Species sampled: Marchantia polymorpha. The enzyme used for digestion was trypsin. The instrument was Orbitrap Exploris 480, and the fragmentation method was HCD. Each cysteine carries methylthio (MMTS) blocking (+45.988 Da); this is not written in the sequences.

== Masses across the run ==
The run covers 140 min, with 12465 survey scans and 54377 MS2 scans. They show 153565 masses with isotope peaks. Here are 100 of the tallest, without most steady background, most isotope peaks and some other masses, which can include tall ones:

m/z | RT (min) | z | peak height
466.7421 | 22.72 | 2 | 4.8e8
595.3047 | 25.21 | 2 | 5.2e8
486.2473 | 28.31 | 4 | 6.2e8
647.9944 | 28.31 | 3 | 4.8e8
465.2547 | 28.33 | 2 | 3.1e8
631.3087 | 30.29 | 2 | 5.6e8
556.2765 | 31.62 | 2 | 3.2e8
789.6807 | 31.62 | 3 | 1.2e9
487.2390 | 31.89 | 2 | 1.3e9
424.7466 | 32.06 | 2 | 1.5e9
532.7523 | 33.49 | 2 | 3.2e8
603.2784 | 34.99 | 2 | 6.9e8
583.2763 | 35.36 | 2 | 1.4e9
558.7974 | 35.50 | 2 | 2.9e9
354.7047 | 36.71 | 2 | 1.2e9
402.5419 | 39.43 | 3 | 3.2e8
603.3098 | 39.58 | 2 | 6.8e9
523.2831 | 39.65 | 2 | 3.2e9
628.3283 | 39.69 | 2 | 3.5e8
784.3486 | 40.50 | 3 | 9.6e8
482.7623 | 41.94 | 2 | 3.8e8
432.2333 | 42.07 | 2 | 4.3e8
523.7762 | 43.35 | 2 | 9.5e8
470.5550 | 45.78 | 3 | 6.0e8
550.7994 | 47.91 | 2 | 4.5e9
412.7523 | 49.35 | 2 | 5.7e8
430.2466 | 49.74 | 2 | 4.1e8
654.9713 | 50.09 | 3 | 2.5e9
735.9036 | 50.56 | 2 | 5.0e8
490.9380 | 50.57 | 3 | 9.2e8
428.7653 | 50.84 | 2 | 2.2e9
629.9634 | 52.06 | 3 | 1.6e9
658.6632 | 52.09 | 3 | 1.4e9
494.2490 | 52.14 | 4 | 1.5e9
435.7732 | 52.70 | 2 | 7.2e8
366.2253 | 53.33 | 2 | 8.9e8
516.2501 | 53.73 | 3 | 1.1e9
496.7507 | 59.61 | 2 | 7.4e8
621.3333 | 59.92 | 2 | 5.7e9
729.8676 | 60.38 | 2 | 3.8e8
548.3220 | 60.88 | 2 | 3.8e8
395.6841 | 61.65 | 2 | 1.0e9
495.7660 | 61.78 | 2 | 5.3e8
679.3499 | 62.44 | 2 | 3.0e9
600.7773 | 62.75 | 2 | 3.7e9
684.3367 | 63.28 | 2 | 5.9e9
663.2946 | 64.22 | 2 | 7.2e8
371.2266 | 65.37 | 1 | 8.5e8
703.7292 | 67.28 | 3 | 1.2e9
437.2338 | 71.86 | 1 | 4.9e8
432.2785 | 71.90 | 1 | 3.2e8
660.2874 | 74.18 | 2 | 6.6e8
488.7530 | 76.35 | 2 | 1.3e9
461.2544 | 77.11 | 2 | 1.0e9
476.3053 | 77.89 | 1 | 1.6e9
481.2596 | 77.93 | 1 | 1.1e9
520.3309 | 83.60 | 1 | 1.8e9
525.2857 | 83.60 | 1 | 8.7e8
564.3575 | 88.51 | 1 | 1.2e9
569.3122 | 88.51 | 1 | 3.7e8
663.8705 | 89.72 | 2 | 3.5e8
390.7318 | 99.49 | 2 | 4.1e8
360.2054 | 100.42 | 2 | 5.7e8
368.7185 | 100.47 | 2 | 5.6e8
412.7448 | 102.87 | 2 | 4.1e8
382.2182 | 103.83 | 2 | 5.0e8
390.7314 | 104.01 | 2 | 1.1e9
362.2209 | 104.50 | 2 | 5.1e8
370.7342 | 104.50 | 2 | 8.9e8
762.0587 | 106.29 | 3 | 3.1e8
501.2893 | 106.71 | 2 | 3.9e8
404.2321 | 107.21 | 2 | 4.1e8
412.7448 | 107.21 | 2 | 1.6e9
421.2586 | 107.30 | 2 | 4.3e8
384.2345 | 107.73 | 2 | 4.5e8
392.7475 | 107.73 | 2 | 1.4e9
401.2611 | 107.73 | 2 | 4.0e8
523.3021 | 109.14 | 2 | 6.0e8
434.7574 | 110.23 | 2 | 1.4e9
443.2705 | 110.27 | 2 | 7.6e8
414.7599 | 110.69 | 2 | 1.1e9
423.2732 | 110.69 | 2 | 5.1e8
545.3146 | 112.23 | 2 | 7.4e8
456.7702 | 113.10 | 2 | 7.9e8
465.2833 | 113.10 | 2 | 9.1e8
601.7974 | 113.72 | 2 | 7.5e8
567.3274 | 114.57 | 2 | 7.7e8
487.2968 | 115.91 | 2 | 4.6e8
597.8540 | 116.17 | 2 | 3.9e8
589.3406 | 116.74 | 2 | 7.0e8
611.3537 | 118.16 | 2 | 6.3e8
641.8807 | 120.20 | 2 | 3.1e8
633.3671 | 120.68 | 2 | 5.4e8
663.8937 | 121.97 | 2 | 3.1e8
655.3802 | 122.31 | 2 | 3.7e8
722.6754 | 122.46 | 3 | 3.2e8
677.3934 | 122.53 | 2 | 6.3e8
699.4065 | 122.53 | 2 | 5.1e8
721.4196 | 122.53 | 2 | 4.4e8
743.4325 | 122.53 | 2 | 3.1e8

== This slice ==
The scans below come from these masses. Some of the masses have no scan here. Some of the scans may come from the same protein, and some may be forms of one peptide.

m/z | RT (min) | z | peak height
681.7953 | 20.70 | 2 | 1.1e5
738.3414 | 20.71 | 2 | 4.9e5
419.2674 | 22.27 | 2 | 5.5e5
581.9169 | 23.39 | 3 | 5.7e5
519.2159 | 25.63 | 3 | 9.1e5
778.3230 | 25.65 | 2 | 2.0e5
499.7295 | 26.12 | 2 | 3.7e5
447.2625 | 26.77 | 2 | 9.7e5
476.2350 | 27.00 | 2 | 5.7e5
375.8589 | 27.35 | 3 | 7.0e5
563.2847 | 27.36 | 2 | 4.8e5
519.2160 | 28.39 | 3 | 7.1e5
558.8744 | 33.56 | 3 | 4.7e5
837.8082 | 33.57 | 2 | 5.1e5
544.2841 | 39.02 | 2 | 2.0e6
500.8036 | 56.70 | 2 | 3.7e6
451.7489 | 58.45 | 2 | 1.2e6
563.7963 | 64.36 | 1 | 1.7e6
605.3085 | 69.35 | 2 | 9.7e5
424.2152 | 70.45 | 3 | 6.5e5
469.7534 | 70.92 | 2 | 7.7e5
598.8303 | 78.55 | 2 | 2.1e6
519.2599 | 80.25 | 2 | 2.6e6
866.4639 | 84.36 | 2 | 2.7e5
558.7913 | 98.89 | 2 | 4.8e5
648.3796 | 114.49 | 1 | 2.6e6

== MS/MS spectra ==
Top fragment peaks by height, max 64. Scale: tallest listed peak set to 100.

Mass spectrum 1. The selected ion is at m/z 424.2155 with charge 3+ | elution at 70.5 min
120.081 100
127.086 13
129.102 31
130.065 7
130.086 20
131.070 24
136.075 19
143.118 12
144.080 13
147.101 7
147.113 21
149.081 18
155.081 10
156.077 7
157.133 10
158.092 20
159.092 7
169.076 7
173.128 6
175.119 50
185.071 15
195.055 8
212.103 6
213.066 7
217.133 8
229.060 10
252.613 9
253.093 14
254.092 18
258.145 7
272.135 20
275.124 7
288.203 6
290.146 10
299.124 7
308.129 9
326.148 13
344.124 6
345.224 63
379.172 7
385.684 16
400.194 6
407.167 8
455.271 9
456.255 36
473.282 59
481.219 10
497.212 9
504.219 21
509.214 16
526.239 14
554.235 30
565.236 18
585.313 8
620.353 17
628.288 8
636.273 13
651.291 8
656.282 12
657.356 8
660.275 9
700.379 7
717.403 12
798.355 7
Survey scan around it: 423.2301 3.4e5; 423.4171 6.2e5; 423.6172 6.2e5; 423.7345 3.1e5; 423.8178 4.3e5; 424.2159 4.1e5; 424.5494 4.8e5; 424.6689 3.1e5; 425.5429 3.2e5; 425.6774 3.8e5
Annotation:
175.119	y1 +R
288.203	y2 +L
345.224	y3 +G
473.282	y4 +Q
620.353	y5 +F
717.403	y6 +P
155.081	b2 +GP
407.167	b4 +DH
554.235	b5 +F
651.291	b6 +P
326.148	b6(2+)
798.355	b7 +F
158.092	y1-NH3
455.271	y4-H2O
456.255	y4-NH3
700.379	y6-NH3
127.086	a2
379.172	a4
526.239	a5
253.093	int. DH
497.212	int. PDHF
120.081	immonium F
ID: GPDHFPFQGLR
Probability correct: 0.99

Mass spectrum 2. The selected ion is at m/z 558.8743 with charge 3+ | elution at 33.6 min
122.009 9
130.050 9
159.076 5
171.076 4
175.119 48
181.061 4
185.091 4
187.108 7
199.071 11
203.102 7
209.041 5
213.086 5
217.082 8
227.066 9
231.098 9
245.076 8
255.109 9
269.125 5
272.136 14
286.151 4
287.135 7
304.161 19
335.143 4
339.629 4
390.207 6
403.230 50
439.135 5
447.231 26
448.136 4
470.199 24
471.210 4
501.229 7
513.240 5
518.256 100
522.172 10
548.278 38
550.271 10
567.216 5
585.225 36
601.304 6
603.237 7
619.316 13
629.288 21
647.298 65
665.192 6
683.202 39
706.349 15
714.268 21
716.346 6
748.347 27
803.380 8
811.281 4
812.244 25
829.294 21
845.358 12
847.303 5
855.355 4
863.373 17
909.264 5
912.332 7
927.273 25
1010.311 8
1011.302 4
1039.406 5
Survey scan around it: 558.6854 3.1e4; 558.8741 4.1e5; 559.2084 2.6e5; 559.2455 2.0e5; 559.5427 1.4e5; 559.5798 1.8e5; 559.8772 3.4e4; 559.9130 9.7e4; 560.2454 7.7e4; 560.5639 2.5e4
Annotation:
175.119	y1 +R
304.161	y2 +E
403.230	y3 +V
518.256	y4 +D
647.298	y5 +E
748.347	y6 +T
863.373	y7 +D
272.136	b2 +DR
439.135	b3 +S[+79.9663]
683.202	b5 +ED
812.244	b6 +E
927.273	b7 +D
286.151	y2-H2O
287.135	y2-NH3
501.229	y4-NH3
629.288	y5-H2O
845.358	y7-H2O
255.109	b2-NH3
470.199	b4-H3PO4
585.225	b5-H3PO4
665.192	b5-H2O
714.268	b6-H3PO4
829.294	b7-H3PO4
909.264	b7-H2O
1010.311	b8-H2O
199.071	int. DT-H2O
203.102	int. TE-CO
213.086	int. TE-H2O
217.082	int. DT
227.066	int. ED-H2O
231.098	int. TE
245.076	int. ED
ID: DRS[+79.9663]EDEDTEDVER
Probability correct: 0.99

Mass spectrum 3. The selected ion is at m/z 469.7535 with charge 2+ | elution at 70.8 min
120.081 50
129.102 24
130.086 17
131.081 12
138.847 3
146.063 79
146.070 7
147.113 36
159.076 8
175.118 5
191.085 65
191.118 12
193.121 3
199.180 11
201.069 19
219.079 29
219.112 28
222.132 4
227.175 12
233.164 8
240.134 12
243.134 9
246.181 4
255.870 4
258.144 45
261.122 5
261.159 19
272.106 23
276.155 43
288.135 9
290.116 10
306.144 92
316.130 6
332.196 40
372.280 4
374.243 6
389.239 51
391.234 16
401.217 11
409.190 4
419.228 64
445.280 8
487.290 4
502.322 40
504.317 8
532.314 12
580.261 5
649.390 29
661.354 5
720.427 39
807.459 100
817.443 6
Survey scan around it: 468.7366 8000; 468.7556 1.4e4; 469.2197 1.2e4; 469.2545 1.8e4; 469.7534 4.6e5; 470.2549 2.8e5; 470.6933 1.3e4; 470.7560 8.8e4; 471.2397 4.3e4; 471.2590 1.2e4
Annotation:
147.113	y1 +K
276.155	y2 +E
389.239	y3 +I
502.322	y4 +L
649.390	y5 +F
720.427	y6 +A
807.459	y7 +S
219.079	b2 +MS
290.116	b3 +A
129.102	y1-H2O
130.086	y1-NH3
258.144	y2-H2O
201.069	b2-H2O
272.106	b3-H2O
191.085	a2
131.081	int. SA-CO
159.076	int. SA
191.118	int. AF-CO
199.180	int. LI-CO
219.112	int. AF
227.175	int. LI
233.164	int. FL-CO
243.134	int. IE
261.159	int. FL
288.135	int. SAF-H2O
306.144	int. SAF
332.196	int. AFL
374.243	int. FLI
419.228	int. SAFL
445.280	int. AFLI
120.081	immonium F
ID: MSAFLIEK
Probability correct: 0.99

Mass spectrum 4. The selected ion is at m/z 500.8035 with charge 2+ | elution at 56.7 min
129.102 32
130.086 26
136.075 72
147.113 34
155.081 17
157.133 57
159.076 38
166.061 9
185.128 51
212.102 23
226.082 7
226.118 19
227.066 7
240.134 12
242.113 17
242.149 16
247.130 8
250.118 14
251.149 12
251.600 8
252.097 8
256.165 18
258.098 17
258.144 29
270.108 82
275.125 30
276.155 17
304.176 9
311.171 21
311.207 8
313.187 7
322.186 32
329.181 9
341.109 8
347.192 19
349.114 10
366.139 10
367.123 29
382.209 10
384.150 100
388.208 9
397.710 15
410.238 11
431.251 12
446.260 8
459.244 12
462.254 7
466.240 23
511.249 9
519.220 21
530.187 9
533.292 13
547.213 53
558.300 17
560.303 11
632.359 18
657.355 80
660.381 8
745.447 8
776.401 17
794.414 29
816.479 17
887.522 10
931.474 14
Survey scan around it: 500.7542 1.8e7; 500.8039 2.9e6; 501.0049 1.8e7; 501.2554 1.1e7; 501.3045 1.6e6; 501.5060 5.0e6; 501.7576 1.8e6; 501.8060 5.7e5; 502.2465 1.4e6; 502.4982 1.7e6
Annotation:
147.113	y1 +K
276.155	y2 +E
462.254	y4 +SV
533.292	y5 +A
632.359	y6 +V
745.447	y7 +I
816.479	y8 +A
887.522	y9 +A
185.128	b2 +IA
256.165	b3 +A
129.102	y1-H2O
130.086	y1-NH3
258.144	y2-H2O
157.133	a2
ID: IAAIVASVEK
Probability correct: 0.99

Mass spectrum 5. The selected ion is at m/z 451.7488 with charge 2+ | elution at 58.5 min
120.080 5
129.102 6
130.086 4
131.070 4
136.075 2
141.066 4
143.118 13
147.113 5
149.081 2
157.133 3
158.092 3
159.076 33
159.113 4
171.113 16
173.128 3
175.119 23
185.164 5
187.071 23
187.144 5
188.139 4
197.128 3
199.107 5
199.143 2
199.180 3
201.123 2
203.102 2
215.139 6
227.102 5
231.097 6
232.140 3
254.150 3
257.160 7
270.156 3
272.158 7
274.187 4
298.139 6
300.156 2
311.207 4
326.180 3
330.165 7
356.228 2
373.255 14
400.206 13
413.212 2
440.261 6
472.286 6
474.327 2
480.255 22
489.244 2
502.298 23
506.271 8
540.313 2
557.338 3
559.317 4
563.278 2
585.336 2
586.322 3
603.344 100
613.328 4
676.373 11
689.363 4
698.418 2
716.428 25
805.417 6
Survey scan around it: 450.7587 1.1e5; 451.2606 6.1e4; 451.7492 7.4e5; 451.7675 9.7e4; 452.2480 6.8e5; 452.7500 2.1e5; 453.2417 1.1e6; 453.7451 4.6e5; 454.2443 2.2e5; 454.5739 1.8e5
Annotation:
175.119	y1 +R
274.187	y2 +V
373.255	y3 +V
502.298	y4 +E
603.344	y5 +T
716.428	y6 +I
187.071	b2 +DA
300.156	b3 +I
158.092	y1-NH3
257.160	y2-NH3
356.228	y3-NH3
585.336	y5-H2O
586.322	y5-NH3
698.418	y6-H2O
159.076	a2
272.158	a3
187.144	int. IT-CO
197.128	int. IT-H2O
199.143	int. VV
203.102	int. TE-CO
215.139	int. IT
231.097	int. TE
330.165	int. TEV
ID: DAITEVVR
Probability correct: 0.99

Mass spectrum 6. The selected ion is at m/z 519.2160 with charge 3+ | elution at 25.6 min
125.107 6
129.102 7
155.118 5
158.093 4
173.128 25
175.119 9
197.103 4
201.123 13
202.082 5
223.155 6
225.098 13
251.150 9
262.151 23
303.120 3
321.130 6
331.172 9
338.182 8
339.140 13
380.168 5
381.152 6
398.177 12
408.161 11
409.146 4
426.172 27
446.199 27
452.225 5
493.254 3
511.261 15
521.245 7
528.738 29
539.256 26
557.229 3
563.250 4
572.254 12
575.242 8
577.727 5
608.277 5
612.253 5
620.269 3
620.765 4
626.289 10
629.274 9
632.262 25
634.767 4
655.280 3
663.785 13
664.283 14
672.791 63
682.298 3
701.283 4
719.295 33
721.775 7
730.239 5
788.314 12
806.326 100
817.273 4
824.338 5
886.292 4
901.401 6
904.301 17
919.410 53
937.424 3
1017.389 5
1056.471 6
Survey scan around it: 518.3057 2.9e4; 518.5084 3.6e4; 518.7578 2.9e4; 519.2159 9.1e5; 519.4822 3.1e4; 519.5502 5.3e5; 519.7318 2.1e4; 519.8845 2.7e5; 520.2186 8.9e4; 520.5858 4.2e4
Annotation:
175.119	y1 +R
262.151	y2 +S
730.239	y6
817.273	y7 +S
904.301	y8 +S
1017.389	y9 +L
577.727	y10(2+) +H
721.775	y13(2+) +SNS
201.123	b2 +LS
539.256	b5 +NSH
158.093	y1-NH3
331.172	y3-H3PO4
446.199	y4-H3PO4
575.242	y5-H3PO4
632.262	y6-H3PO4
719.295	y7-H3PO4
806.326	y8-H3PO4
886.292	y8-H2O
919.410	y9-H3PO4
1056.471	y10-H3PO4
528.738	y10-H3PO4(2+)
572.254	y11-H3PO4(2+)
629.274	y12-H3PO4(2+)
672.791	y13-H3PO4(2+)
521.245	b5-H2O
173.128	a2
511.261	a5
197.103	int. SH-CO
202.082	int. SN
223.155	int. HL-CO
225.098	int. SH
251.150	int. HL
321.130	int. NSH-H2O
338.182	int. SHL
339.140	int. NSH
426.172	int. SNSH
452.225	int. NSHL
ID: LSNSHLSSGEDS[+79.9663]SR
Probability correct: 0.95
Next best: LSNSHLSSGEDSS[+79.9663]R - 0.05

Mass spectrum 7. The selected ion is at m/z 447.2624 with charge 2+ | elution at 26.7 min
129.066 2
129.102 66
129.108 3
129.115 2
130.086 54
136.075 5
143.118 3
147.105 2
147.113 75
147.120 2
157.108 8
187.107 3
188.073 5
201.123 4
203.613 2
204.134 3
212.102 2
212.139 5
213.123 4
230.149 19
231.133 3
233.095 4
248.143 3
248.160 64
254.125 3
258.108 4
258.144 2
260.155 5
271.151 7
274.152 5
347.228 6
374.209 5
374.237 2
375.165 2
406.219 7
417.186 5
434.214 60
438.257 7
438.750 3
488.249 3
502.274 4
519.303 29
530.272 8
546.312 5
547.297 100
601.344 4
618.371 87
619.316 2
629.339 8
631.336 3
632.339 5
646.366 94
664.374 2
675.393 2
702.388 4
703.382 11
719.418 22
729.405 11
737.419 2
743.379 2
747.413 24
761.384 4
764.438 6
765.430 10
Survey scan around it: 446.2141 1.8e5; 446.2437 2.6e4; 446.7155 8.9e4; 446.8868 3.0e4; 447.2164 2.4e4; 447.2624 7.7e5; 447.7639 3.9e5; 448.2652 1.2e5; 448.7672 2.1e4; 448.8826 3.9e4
Annotation:
147.113	y1 +K
248.160	y2 +T
347.228	y3 +V
737.419	y6 +NYL
271.151	b2 +RN
434.214	b3 +Y
547.297	b4 +L
274.152	b4(2+)
646.366	b5 +V
747.413	b6 +T
374.209	b6(2+)
129.102	y1-H2O
130.086	y1-NH3
230.149	y2-H2O
231.133	y2-NH3
254.125	b2-NH3
417.186	b3-NH3
530.272	b4-NH3
629.339	b5-NH3
729.405	b6-H2O
129.115	a1
406.219	a3
519.303	a4
618.371	a5
719.418	a6
438.257	parent-H2O(2+)
438.750	parent-NH3(2+)
201.123	int. VT
136.075	immonium Y
ID: RNYLVTK
Probability correct: 0.99

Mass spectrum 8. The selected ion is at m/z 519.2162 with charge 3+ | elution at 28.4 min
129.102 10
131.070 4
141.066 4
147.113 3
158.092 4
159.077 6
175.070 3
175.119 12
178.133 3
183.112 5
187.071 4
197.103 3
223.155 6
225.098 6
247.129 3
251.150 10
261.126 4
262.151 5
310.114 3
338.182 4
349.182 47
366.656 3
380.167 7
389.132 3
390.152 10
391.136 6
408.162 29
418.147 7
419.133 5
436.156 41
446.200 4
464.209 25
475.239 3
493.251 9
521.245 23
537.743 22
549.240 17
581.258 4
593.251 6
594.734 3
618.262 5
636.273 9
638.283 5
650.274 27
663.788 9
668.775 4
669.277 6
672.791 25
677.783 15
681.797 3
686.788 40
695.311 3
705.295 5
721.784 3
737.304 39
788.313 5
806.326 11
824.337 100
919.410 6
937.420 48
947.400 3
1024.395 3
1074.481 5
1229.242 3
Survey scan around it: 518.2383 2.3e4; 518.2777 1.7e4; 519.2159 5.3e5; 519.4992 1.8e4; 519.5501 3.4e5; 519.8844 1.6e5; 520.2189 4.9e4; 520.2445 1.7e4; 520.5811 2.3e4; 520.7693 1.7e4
The same precursor as scan 6, but 3 min later. A modification may sit on another residue here, which would move the fragments between the two sites. Shared peaks include scan 6's y1, y2 and y13(2+).
Annotation:
175.119	y1 +R
262.151	y2 +S
349.182	y3 +S
464.209	y4 +D
593.251	y5 +E
650.274	y6 +G
737.304	y7 +S
824.337	y8 +S
937.420	y9 +L
1074.481	y10 +H
537.743	y10(2+)
581.258	y11(2+) +S
638.283	y12(2+) +N
721.784	y13(2+) +S[+79.9663]
310.114	b5(2+)
366.656	b6(2+) +L
158.092	y1-NH3
446.200	y4-H2O
806.326	y8-H2O
919.410	y9-H2O
672.791	y13-H3PO4(2+)
183.112	b2-H3PO4
521.245	b5-H3PO4
261.126	b5-H3PO4(2+)
159.077	int. GE-CO
175.070	int. SS
187.071	int. GE
197.103	int. SH-CO
223.155	int. HL-CO
225.098	int. SH
251.150	int. HL
338.182	int. SHL
389.132	int. SGED
ID: LS[+79.9663]NSHLSSGEDSSR
Probability correct: 0.99

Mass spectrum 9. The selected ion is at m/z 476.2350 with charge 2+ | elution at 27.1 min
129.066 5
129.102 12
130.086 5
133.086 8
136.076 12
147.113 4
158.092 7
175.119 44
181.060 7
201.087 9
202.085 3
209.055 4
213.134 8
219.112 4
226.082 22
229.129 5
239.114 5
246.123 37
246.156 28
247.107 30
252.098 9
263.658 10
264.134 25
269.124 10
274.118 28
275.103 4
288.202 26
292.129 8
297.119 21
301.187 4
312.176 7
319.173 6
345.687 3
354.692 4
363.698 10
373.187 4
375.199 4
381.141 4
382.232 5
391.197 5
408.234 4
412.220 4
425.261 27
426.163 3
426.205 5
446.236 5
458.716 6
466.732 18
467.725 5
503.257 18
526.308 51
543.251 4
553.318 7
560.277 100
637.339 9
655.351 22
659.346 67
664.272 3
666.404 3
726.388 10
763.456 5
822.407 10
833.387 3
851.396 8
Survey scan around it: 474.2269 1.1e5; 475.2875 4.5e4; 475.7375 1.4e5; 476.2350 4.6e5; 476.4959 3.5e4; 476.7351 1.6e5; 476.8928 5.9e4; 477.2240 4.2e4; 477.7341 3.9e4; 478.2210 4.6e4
Annotation:
175.119	y1 +R
288.202	y2 +I
425.261	y3 +H
526.308	y4 +T
263.658	y4(2+)
655.351	y5 +E
726.388	y6 +A
363.698	y6(2+)
226.082	b2 +[-17.0265]-QN
297.119	b3 +A
426.163	b4 +E
664.272	b6 +TH
158.092	y1-NH3
408.234	y3-NH3
637.339	y5-H2O
319.173	y5-H2O(2+)
354.692	y6-H2O(2+)
209.055	b2-NH3
269.124	a3
467.725	parent-NH3(2+)
ID: [-17.0265]-QNAETHIR
Probability correct: 0.99

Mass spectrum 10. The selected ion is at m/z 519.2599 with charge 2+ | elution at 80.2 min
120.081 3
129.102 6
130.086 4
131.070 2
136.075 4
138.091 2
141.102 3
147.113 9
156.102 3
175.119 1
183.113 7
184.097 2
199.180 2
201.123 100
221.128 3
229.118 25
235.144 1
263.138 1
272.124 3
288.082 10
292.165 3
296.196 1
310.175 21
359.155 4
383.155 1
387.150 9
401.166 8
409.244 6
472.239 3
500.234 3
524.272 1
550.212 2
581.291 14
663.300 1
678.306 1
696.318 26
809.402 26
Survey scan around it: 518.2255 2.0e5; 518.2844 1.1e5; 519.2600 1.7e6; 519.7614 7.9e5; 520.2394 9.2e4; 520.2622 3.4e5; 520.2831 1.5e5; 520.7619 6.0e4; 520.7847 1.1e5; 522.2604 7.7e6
Annotation:
147.113	y1 +K
310.175	y2 +Y
409.244	y3 +V
524.272	y4 +D
581.291	y5 +G
696.318	y6 +D
809.402	y7 +L
229.118	b2 +DL
129.102	y1-H2O
130.086	y1-NH3
292.165	y2-H2O
678.306	y6-H2O
201.123	a2
235.144	int. VY-CO
263.138	int. VY
272.124	int. GDV
288.082	int. DGD
387.150	int. DGDV
401.166	int. LDGD
136.075	immonium Y
ID: DLLDGDVYK
Probability correct: 0.99

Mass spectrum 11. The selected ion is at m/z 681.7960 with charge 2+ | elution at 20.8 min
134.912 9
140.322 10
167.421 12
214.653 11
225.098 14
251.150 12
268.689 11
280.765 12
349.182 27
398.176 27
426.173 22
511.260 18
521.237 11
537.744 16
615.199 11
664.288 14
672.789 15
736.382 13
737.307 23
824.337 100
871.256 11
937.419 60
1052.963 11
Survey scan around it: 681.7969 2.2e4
Compared with scan 8, this peptide measures about 193.05 Da lighter. The peaks in common include that scan's y3, y7, y8, y9 and y10(2+).
Annotation:
349.182	y3 +SSR
737.307	y7
824.337	y8 +S
937.419	y9 +L
537.744	y10(2+) +H
426.173	b4
398.176	a4
672.789	parent-H2O(2+)
225.098	int. SH
251.150	int. HL
ID: SNSHLSSGEDSSR
Probability correct: 0.90

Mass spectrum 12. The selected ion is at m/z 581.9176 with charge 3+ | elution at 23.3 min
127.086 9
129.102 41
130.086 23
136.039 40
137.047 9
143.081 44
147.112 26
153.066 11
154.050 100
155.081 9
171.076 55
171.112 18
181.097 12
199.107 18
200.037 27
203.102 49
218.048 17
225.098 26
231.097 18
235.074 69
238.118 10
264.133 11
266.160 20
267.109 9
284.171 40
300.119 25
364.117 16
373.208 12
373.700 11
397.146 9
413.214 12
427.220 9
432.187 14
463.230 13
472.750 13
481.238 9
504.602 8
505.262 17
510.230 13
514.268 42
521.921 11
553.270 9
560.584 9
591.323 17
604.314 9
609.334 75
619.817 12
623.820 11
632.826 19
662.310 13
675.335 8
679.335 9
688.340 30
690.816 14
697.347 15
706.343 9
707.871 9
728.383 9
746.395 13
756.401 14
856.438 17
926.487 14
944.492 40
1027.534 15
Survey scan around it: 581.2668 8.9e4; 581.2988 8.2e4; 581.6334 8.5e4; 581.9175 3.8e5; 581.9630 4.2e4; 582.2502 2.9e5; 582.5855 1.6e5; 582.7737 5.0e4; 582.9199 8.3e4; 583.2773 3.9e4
Annotation:
147.112	y1 +K
284.171	y2 +H
413.214	y3 +E
609.334	y5 +PV
746.395	y6 +H
373.700	y6(2+)
944.492	y8 +PT
472.750	y8(2+)
662.310	y11(2+) +PTT[+79.9663]
690.816	y12(2+) +G
235.074	b2 +SM[+15.9949]
364.117	b3 +E
129.102	y1-H2O
130.086	y1-NH3
266.160	y2-H2O
591.323	y5-H2O
728.383	y6-H2O
926.487	y8-H2O
1027.534	y9-H3PO4
514.268	y9-H3PO4(2+)
706.343	y13-H3PO4(2+)
171.076	b2-CH4SO
300.119	b3-CH4SO
560.584	parent-CH4SO(3+)
463.230	int. HPVE
ID: SM[+15.9949]EGPTT[+79.9663]PTHPVEHK
Probability correct: 0.99

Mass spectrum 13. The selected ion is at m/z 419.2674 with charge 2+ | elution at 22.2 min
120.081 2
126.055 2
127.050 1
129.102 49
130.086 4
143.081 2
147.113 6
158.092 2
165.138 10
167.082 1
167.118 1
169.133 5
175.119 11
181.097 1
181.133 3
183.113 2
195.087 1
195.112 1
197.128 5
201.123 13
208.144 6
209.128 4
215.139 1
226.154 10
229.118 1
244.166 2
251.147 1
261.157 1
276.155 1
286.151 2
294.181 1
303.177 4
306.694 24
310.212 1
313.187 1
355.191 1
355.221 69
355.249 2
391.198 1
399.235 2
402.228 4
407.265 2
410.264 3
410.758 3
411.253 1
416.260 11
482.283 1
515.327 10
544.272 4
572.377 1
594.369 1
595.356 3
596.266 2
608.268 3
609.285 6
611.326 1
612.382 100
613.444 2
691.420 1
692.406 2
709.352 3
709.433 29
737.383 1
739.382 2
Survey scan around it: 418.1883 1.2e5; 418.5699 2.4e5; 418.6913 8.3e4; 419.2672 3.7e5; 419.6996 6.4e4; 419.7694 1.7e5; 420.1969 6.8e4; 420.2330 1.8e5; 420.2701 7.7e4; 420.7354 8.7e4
Annotation:
175.119	y1 +R
303.177	y3 +GA
416.260	y4 +L
515.327	y5 +V
612.382	y6 +P
306.694	y6(2+)
709.433	y7 +P
355.221	y7(2+)
226.154	b2 +KP
158.092	y1-NH3
286.151	y3-NH3
399.235	y4-NH3
595.356	y6-NH3
692.406	y7-NH3
208.144	b2-H2O
209.128	b2-NH3
410.264	parent-H2O(2+)
410.758	parent-NH3(2+)
167.118	int. PP-CO
169.133	int. PV-CO
195.112	int. PP
197.128	int. PV
294.181	int. PPV
310.212	int. PVL
407.265	int. PPVL
ID: KPPVLGAR
Probability correct: 0.99

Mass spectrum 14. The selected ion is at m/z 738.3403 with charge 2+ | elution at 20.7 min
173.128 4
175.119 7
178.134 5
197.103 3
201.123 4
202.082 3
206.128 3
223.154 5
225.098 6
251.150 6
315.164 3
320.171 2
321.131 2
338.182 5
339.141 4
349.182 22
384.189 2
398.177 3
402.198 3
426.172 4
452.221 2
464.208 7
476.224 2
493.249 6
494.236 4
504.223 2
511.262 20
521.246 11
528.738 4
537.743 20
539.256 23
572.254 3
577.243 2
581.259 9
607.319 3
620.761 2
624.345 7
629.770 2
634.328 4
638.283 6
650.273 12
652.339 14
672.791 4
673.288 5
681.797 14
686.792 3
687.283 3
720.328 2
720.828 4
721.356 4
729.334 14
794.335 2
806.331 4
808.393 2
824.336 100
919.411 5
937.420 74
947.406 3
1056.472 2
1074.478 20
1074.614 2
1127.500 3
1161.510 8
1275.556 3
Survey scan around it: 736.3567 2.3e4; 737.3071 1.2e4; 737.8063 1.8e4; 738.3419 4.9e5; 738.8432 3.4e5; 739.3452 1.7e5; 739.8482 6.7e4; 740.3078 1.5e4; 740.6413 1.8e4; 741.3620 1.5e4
Against scan 6, this peptide measures about 79.96 Da lighter. Shared peaks include scan 6's b2, b5 and y1. Shifted by that mass, divided by the ion's charge: scan 6's y6 to 650.273, y8 to 824.336, y9 to 937.420, y10(2+) to 537.743, y13(2+) to 681.797.
Annotation:
175.119	y1 +R
349.182	y3 +SS
464.208	y4 +D
650.273	y6 +GE
824.336	y8 +SS
937.420	y9 +L
1074.478	y10 +H
537.743	y10(2+)
1161.510	y11 +S
581.259	y11(2+)
1275.556	y12 +N
638.283	y12(2+)
681.797	y13(2+) +S
201.123	b2 +LS
315.164	b3 +N
402.198	b4 +S
539.256	b5 +H
652.339	b6 +L
1127.500	b11
806.331	y8-H2O
919.411	y9-H2O
1056.472	y10-H2O
528.738	y10-H2O(2+)
572.254	y11-H2O(2+)
629.770	y12-NH3(2+)
672.791	y13-H2O(2+)
673.288	y13-NH3(2+)
384.189	b4-H2O
521.246	b5-H2O
634.328	b6-H2O
721.356	b7-H2O
808.393	b8-H2O
173.128	a2
511.262	a5
624.345	a6
729.334	parent-H2O(2+)
197.103	int. SH-CO
202.082	int. SN
223.154	int. HL-CO
225.098	int. SH
251.150	int. HL
320.171	int. SHL-H2O
321.131	int. NSH-H2O
338.182	int. SHL
339.141	int. NSH
426.172	int. SNSH
452.221	int. NSHL
ID: LSNSHLSSGEDSSR
Probability correct: 0.99

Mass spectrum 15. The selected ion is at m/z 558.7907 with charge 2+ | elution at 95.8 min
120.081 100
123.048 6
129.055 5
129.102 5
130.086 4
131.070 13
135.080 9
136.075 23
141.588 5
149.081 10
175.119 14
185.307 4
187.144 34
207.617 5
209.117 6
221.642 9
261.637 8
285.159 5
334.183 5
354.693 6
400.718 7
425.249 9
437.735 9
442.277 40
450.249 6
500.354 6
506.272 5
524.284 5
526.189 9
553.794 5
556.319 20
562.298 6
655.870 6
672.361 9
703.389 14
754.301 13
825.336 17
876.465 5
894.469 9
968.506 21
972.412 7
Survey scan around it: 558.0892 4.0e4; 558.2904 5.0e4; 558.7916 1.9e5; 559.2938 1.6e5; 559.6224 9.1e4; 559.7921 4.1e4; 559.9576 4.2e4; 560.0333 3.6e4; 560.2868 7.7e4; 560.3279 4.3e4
Annotation: none
ID: unknown
Several fragments fit a peptide of similar m/z: GSEHDLDAFFNPGLR, charge 3, m/z 558.93; its peaks: y1 175.119, y4 442.277, b5 526.189, y5 556.319, y6 703.389, b7 754.301, b8 825.336, b9 972.412

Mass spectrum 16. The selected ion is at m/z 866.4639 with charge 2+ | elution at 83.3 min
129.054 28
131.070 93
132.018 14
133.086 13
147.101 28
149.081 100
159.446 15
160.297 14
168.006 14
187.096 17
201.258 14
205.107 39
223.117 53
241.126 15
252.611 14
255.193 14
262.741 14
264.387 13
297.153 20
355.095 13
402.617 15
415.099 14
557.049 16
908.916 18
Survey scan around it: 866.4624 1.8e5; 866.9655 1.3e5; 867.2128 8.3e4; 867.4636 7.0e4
Annotation: none
ID: no confident match

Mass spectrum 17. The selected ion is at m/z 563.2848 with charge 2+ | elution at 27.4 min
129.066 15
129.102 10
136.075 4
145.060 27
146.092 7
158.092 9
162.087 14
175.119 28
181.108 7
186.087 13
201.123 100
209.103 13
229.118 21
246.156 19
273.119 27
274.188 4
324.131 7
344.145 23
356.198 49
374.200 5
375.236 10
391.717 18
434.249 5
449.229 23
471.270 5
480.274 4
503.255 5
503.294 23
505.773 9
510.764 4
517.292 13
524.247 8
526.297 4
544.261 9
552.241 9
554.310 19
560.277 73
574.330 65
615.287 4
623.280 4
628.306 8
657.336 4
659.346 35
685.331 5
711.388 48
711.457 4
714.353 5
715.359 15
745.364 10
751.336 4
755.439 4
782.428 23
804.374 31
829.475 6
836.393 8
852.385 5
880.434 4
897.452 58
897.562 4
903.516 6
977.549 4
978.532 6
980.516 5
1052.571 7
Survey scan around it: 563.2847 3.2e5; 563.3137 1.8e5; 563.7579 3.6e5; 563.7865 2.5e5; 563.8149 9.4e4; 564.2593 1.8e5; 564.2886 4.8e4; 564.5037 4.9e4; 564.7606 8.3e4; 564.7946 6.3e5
Annotation:
175.119	y1 +R
274.188	y2 +V
375.236	y3 +T
503.294	y4 +Q
574.330	y5 +A
711.388	y6 +H
356.198	y6(2+)
782.428	y7 +A
391.717	y7(2+)
897.452	y8 +D
449.229	y8(2+)
505.773	y9(2+) +I
229.118	b2 +DI
344.145	b3 +D
552.241	b5 +AH
623.280	b6 +A
751.336	b7 +Q
852.385	b8 +T
158.092	y1-NH3
880.434	y8-NH3
201.123	a2
524.247	a5
181.108	int. AH-CO
209.103	int. AH
324.131	int. DAH
ID: DIDAHAQTVR
Probability correct: 0.99

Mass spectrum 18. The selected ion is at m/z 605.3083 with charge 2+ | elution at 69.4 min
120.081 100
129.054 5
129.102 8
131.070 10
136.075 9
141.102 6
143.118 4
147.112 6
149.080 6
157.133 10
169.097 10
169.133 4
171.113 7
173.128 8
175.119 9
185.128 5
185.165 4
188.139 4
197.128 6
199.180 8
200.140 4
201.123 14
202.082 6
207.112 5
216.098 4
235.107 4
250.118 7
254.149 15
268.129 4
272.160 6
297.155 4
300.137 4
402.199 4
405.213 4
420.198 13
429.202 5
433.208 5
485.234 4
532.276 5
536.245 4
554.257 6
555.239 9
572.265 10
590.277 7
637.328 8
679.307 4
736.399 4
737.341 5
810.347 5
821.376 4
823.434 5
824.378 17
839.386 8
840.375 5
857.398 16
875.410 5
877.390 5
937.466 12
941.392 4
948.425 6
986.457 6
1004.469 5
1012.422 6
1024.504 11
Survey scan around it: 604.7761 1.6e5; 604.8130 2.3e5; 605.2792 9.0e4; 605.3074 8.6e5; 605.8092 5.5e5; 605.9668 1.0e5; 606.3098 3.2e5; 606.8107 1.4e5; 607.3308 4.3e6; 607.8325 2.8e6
Annotation:
147.112	y1 +K
737.341	y6
824.378	y7 +S
937.466	y8 +L
272.160	b3 +ASI
129.102	y1-H2O
254.149	b3-H2O
ID: ASILSTMEQTK via the M+1 peak
Probability correct: 0.55
Next best: LASEATQGFSAK - 0.10; other - 0.35

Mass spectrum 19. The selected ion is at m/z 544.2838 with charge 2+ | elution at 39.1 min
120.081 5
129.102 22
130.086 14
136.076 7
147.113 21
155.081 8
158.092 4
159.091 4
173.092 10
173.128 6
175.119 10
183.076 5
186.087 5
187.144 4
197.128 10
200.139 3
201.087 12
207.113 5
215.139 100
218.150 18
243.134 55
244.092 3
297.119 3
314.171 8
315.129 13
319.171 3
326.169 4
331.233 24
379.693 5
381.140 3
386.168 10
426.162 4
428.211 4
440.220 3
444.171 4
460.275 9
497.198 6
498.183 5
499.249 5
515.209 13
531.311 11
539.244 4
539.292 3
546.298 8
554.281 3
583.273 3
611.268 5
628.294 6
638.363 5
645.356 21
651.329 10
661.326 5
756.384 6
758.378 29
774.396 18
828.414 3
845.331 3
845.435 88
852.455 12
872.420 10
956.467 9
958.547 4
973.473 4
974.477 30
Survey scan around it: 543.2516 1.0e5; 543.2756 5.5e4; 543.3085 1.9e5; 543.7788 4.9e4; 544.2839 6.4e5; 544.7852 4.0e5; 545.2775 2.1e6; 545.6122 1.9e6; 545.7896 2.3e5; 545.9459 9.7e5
Annotation:
147.113	y1 +K
218.150	y2 +A
331.233	y3 +L
460.275	y4 +E
531.311	y5 +A
645.356	y6 +N
774.396	y7 +E
845.435	y8 +A
974.477	y9 +E
243.134	b2 +LE
314.171	b3 +A
628.294	b6 +ENA
129.102	y1-H2O
130.086	y1-NH3
200.139	y2-H2O
756.384	y7-H2O
828.414	y8-NH3
956.467	y9-H2O
539.244	b5-H2O
611.268	b6-NH3
215.139	a2
158.092	int. NA-CO
173.092	int. EA-CO
183.076	int. EA-H2O
186.087	int. NA
201.087	int. EA
244.092	int. EN
297.119	int. AEN-H2O
315.129	int. AEN
386.168	int. AENA
428.211	int. NAEL
444.171	int. EAEN
ID: LEAENAELAK
Probability correct: 0.99
Likely co-fragmented peptide: RPGEVVVDMPQNHR, charge 3, m/z 545.28; its peaks: y1 175.119, b5 539.292, y4 554.281, b6 638.363, y5 651.329, b8 852.455

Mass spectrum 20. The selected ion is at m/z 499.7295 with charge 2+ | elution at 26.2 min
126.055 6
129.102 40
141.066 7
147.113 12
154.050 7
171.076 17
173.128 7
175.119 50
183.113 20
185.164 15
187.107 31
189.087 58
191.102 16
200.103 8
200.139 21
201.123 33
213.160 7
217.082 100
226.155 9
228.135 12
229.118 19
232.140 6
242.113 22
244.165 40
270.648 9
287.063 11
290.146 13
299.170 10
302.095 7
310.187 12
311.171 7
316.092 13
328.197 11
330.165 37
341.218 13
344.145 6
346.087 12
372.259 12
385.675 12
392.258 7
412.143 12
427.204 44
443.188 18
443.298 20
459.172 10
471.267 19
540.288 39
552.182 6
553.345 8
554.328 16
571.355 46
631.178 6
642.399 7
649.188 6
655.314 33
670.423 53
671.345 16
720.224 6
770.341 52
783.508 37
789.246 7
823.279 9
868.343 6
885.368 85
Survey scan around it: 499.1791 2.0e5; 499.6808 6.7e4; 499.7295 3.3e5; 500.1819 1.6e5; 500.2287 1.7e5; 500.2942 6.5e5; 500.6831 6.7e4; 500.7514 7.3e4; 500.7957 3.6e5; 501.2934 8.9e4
Annotation:
175.119	y1 +R
290.146	y2 +D
427.204	y3 +H
540.288	y4 +I
270.648	y4(2+)
655.314	y5 +D
770.341	y6 +D
385.675	y6(2+)
885.368	y7 +D
443.188	y7(2+)
229.118	b2 +LD
344.145	b3 +D
459.172	b4 +D
868.343	y7-NH3
201.123	a2
346.087	int. DDD
ID: LDDDIHDR
Probability correct: 0.99

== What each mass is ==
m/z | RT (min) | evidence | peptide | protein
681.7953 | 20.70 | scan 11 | SNSHLSSGEDSSR | NPH3 domain-containing protein (A0AAF6BJA3)
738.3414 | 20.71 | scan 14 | LSNSHLSSGEDSSR | NPH3 domain-containing protein (A0AAF6BJA3)
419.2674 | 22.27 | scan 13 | KPPVLGAR | Arf-GAP domain-containing protein (A0A176W7T4)
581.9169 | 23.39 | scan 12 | SM[+15.9949]EGPTT[+79.9663]PTHPVEHK | NPH3 domain-containing protein (A0AAF6BJA3)
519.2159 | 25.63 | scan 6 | LSNSHLSSGEDS[+79.9663]SR (site uncertain) | NPH3 domain-containing protein (A0AAF6BJA3)
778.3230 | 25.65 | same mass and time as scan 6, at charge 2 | LSNSHLSSGEDS[+79.9663]SR (site uncertain) | NPH3 domain-containing protein (A0AAF6BJA3)
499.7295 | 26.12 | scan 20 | LDDDIHDR | Protein ROOT HAIR DEFECTIVE 3 homolog (A0AAF6AQ49)
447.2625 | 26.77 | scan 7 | RNYLVTK | Protein ROOT HAIR DEFECTIVE 3 homolog (A0AAF6AQ49)
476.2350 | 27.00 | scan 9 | [-17.0265]-QNAETHIR | Uncharacterized protein (A0A176W3D4)
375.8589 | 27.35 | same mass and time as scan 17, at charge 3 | DIDAHAQTVR | Protein ROOT HAIR DEFECTIVE 3 homolog (A0AAF6AQ49)
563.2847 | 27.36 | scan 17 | DIDAHAQTVR | Protein ROOT HAIR DEFECTIVE 3 homolog (A0AAF6AQ49)
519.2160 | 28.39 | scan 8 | LS[+79.9663]NSHLSSGEDSSR | NPH3 domain-containing protein (A0AAF6BJA3)
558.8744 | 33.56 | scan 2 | DRS[+79.9663]EDEDTEDVER | NF-kappa-B-activating protein C-terminal domain-containing protein (A0A176VYD0)
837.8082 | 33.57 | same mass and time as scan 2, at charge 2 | DRS[+79.9663]EDEDTEDVER | NF-kappa-B-activating protein C-terminal domain-containing protein (A0A176VYD0)
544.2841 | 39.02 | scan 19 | LEAENAELAK | Golgin-84 (A0AAF6BSJ7)
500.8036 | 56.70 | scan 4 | IAAIVASVEK | Protein ROOT HAIR DEFECTIVE 3 homolog (A0AAF6AQ49)
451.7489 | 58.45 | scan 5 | DAITEVVR | NADP-dependent glyceraldehyde-3-phosphate dehydrogenase (A0AAF6B0N3)
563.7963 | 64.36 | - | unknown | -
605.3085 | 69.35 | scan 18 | ASILSTMEQTK via the M+1 peak (uncertain) | Uncharacterized protein (A0A176W3D4), if the peptide is right
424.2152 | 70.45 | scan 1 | GPDHFPFQGLR | NADP-dependent glyceraldehyde-3-phosphate dehydrogenase (A0AAF6B0N3)
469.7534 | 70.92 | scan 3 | MSAFLIEK | NF-kappa-B-activating protein C-terminal domain-containing protein (A0A176VYD0)
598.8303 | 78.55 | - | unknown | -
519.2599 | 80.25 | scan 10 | DLLDGDVYK | NADP-dependent glyceraldehyde-3-phosphate dehydrogenase (A0AAF6B0N3)
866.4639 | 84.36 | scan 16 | unknown | -
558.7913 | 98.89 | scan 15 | unknown | -
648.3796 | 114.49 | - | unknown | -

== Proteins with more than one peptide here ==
- Scans 1, 5 and 10: 3 peptides of NADP-dependent glyceraldehyde-3-phosphate dehydrogenase (Mp_3g14230, A0AAF6B0N3). These scans cover residues 9-17, 109-116 and 452-462 of its 496 residues.
- Scans 2 and 3: 2 peptides of NF-kappa-B-activating protein C-terminal domain-containing protein (AXG93_2145s1080, A0A176VYD0). These scans cover residues 154-174 of its 388 residues.
- Scans 4, 7, 17 and 20: 4 peptides of Protein ROOT HAIR DEFECTIVE 3 homolog (Mp_1g14480, A0AAF6AQ49). These scans cover residues 378-384, 466-475, 479-488 and 620-627 of its 858 residues.
- Scans 6, 8, 11, 12 and 14: 3 peptides of NPH3 domain-containing protein (Mp_5g17270, A0AAF6BJA3). These scans cover residues 971-999 of its 1016 residues.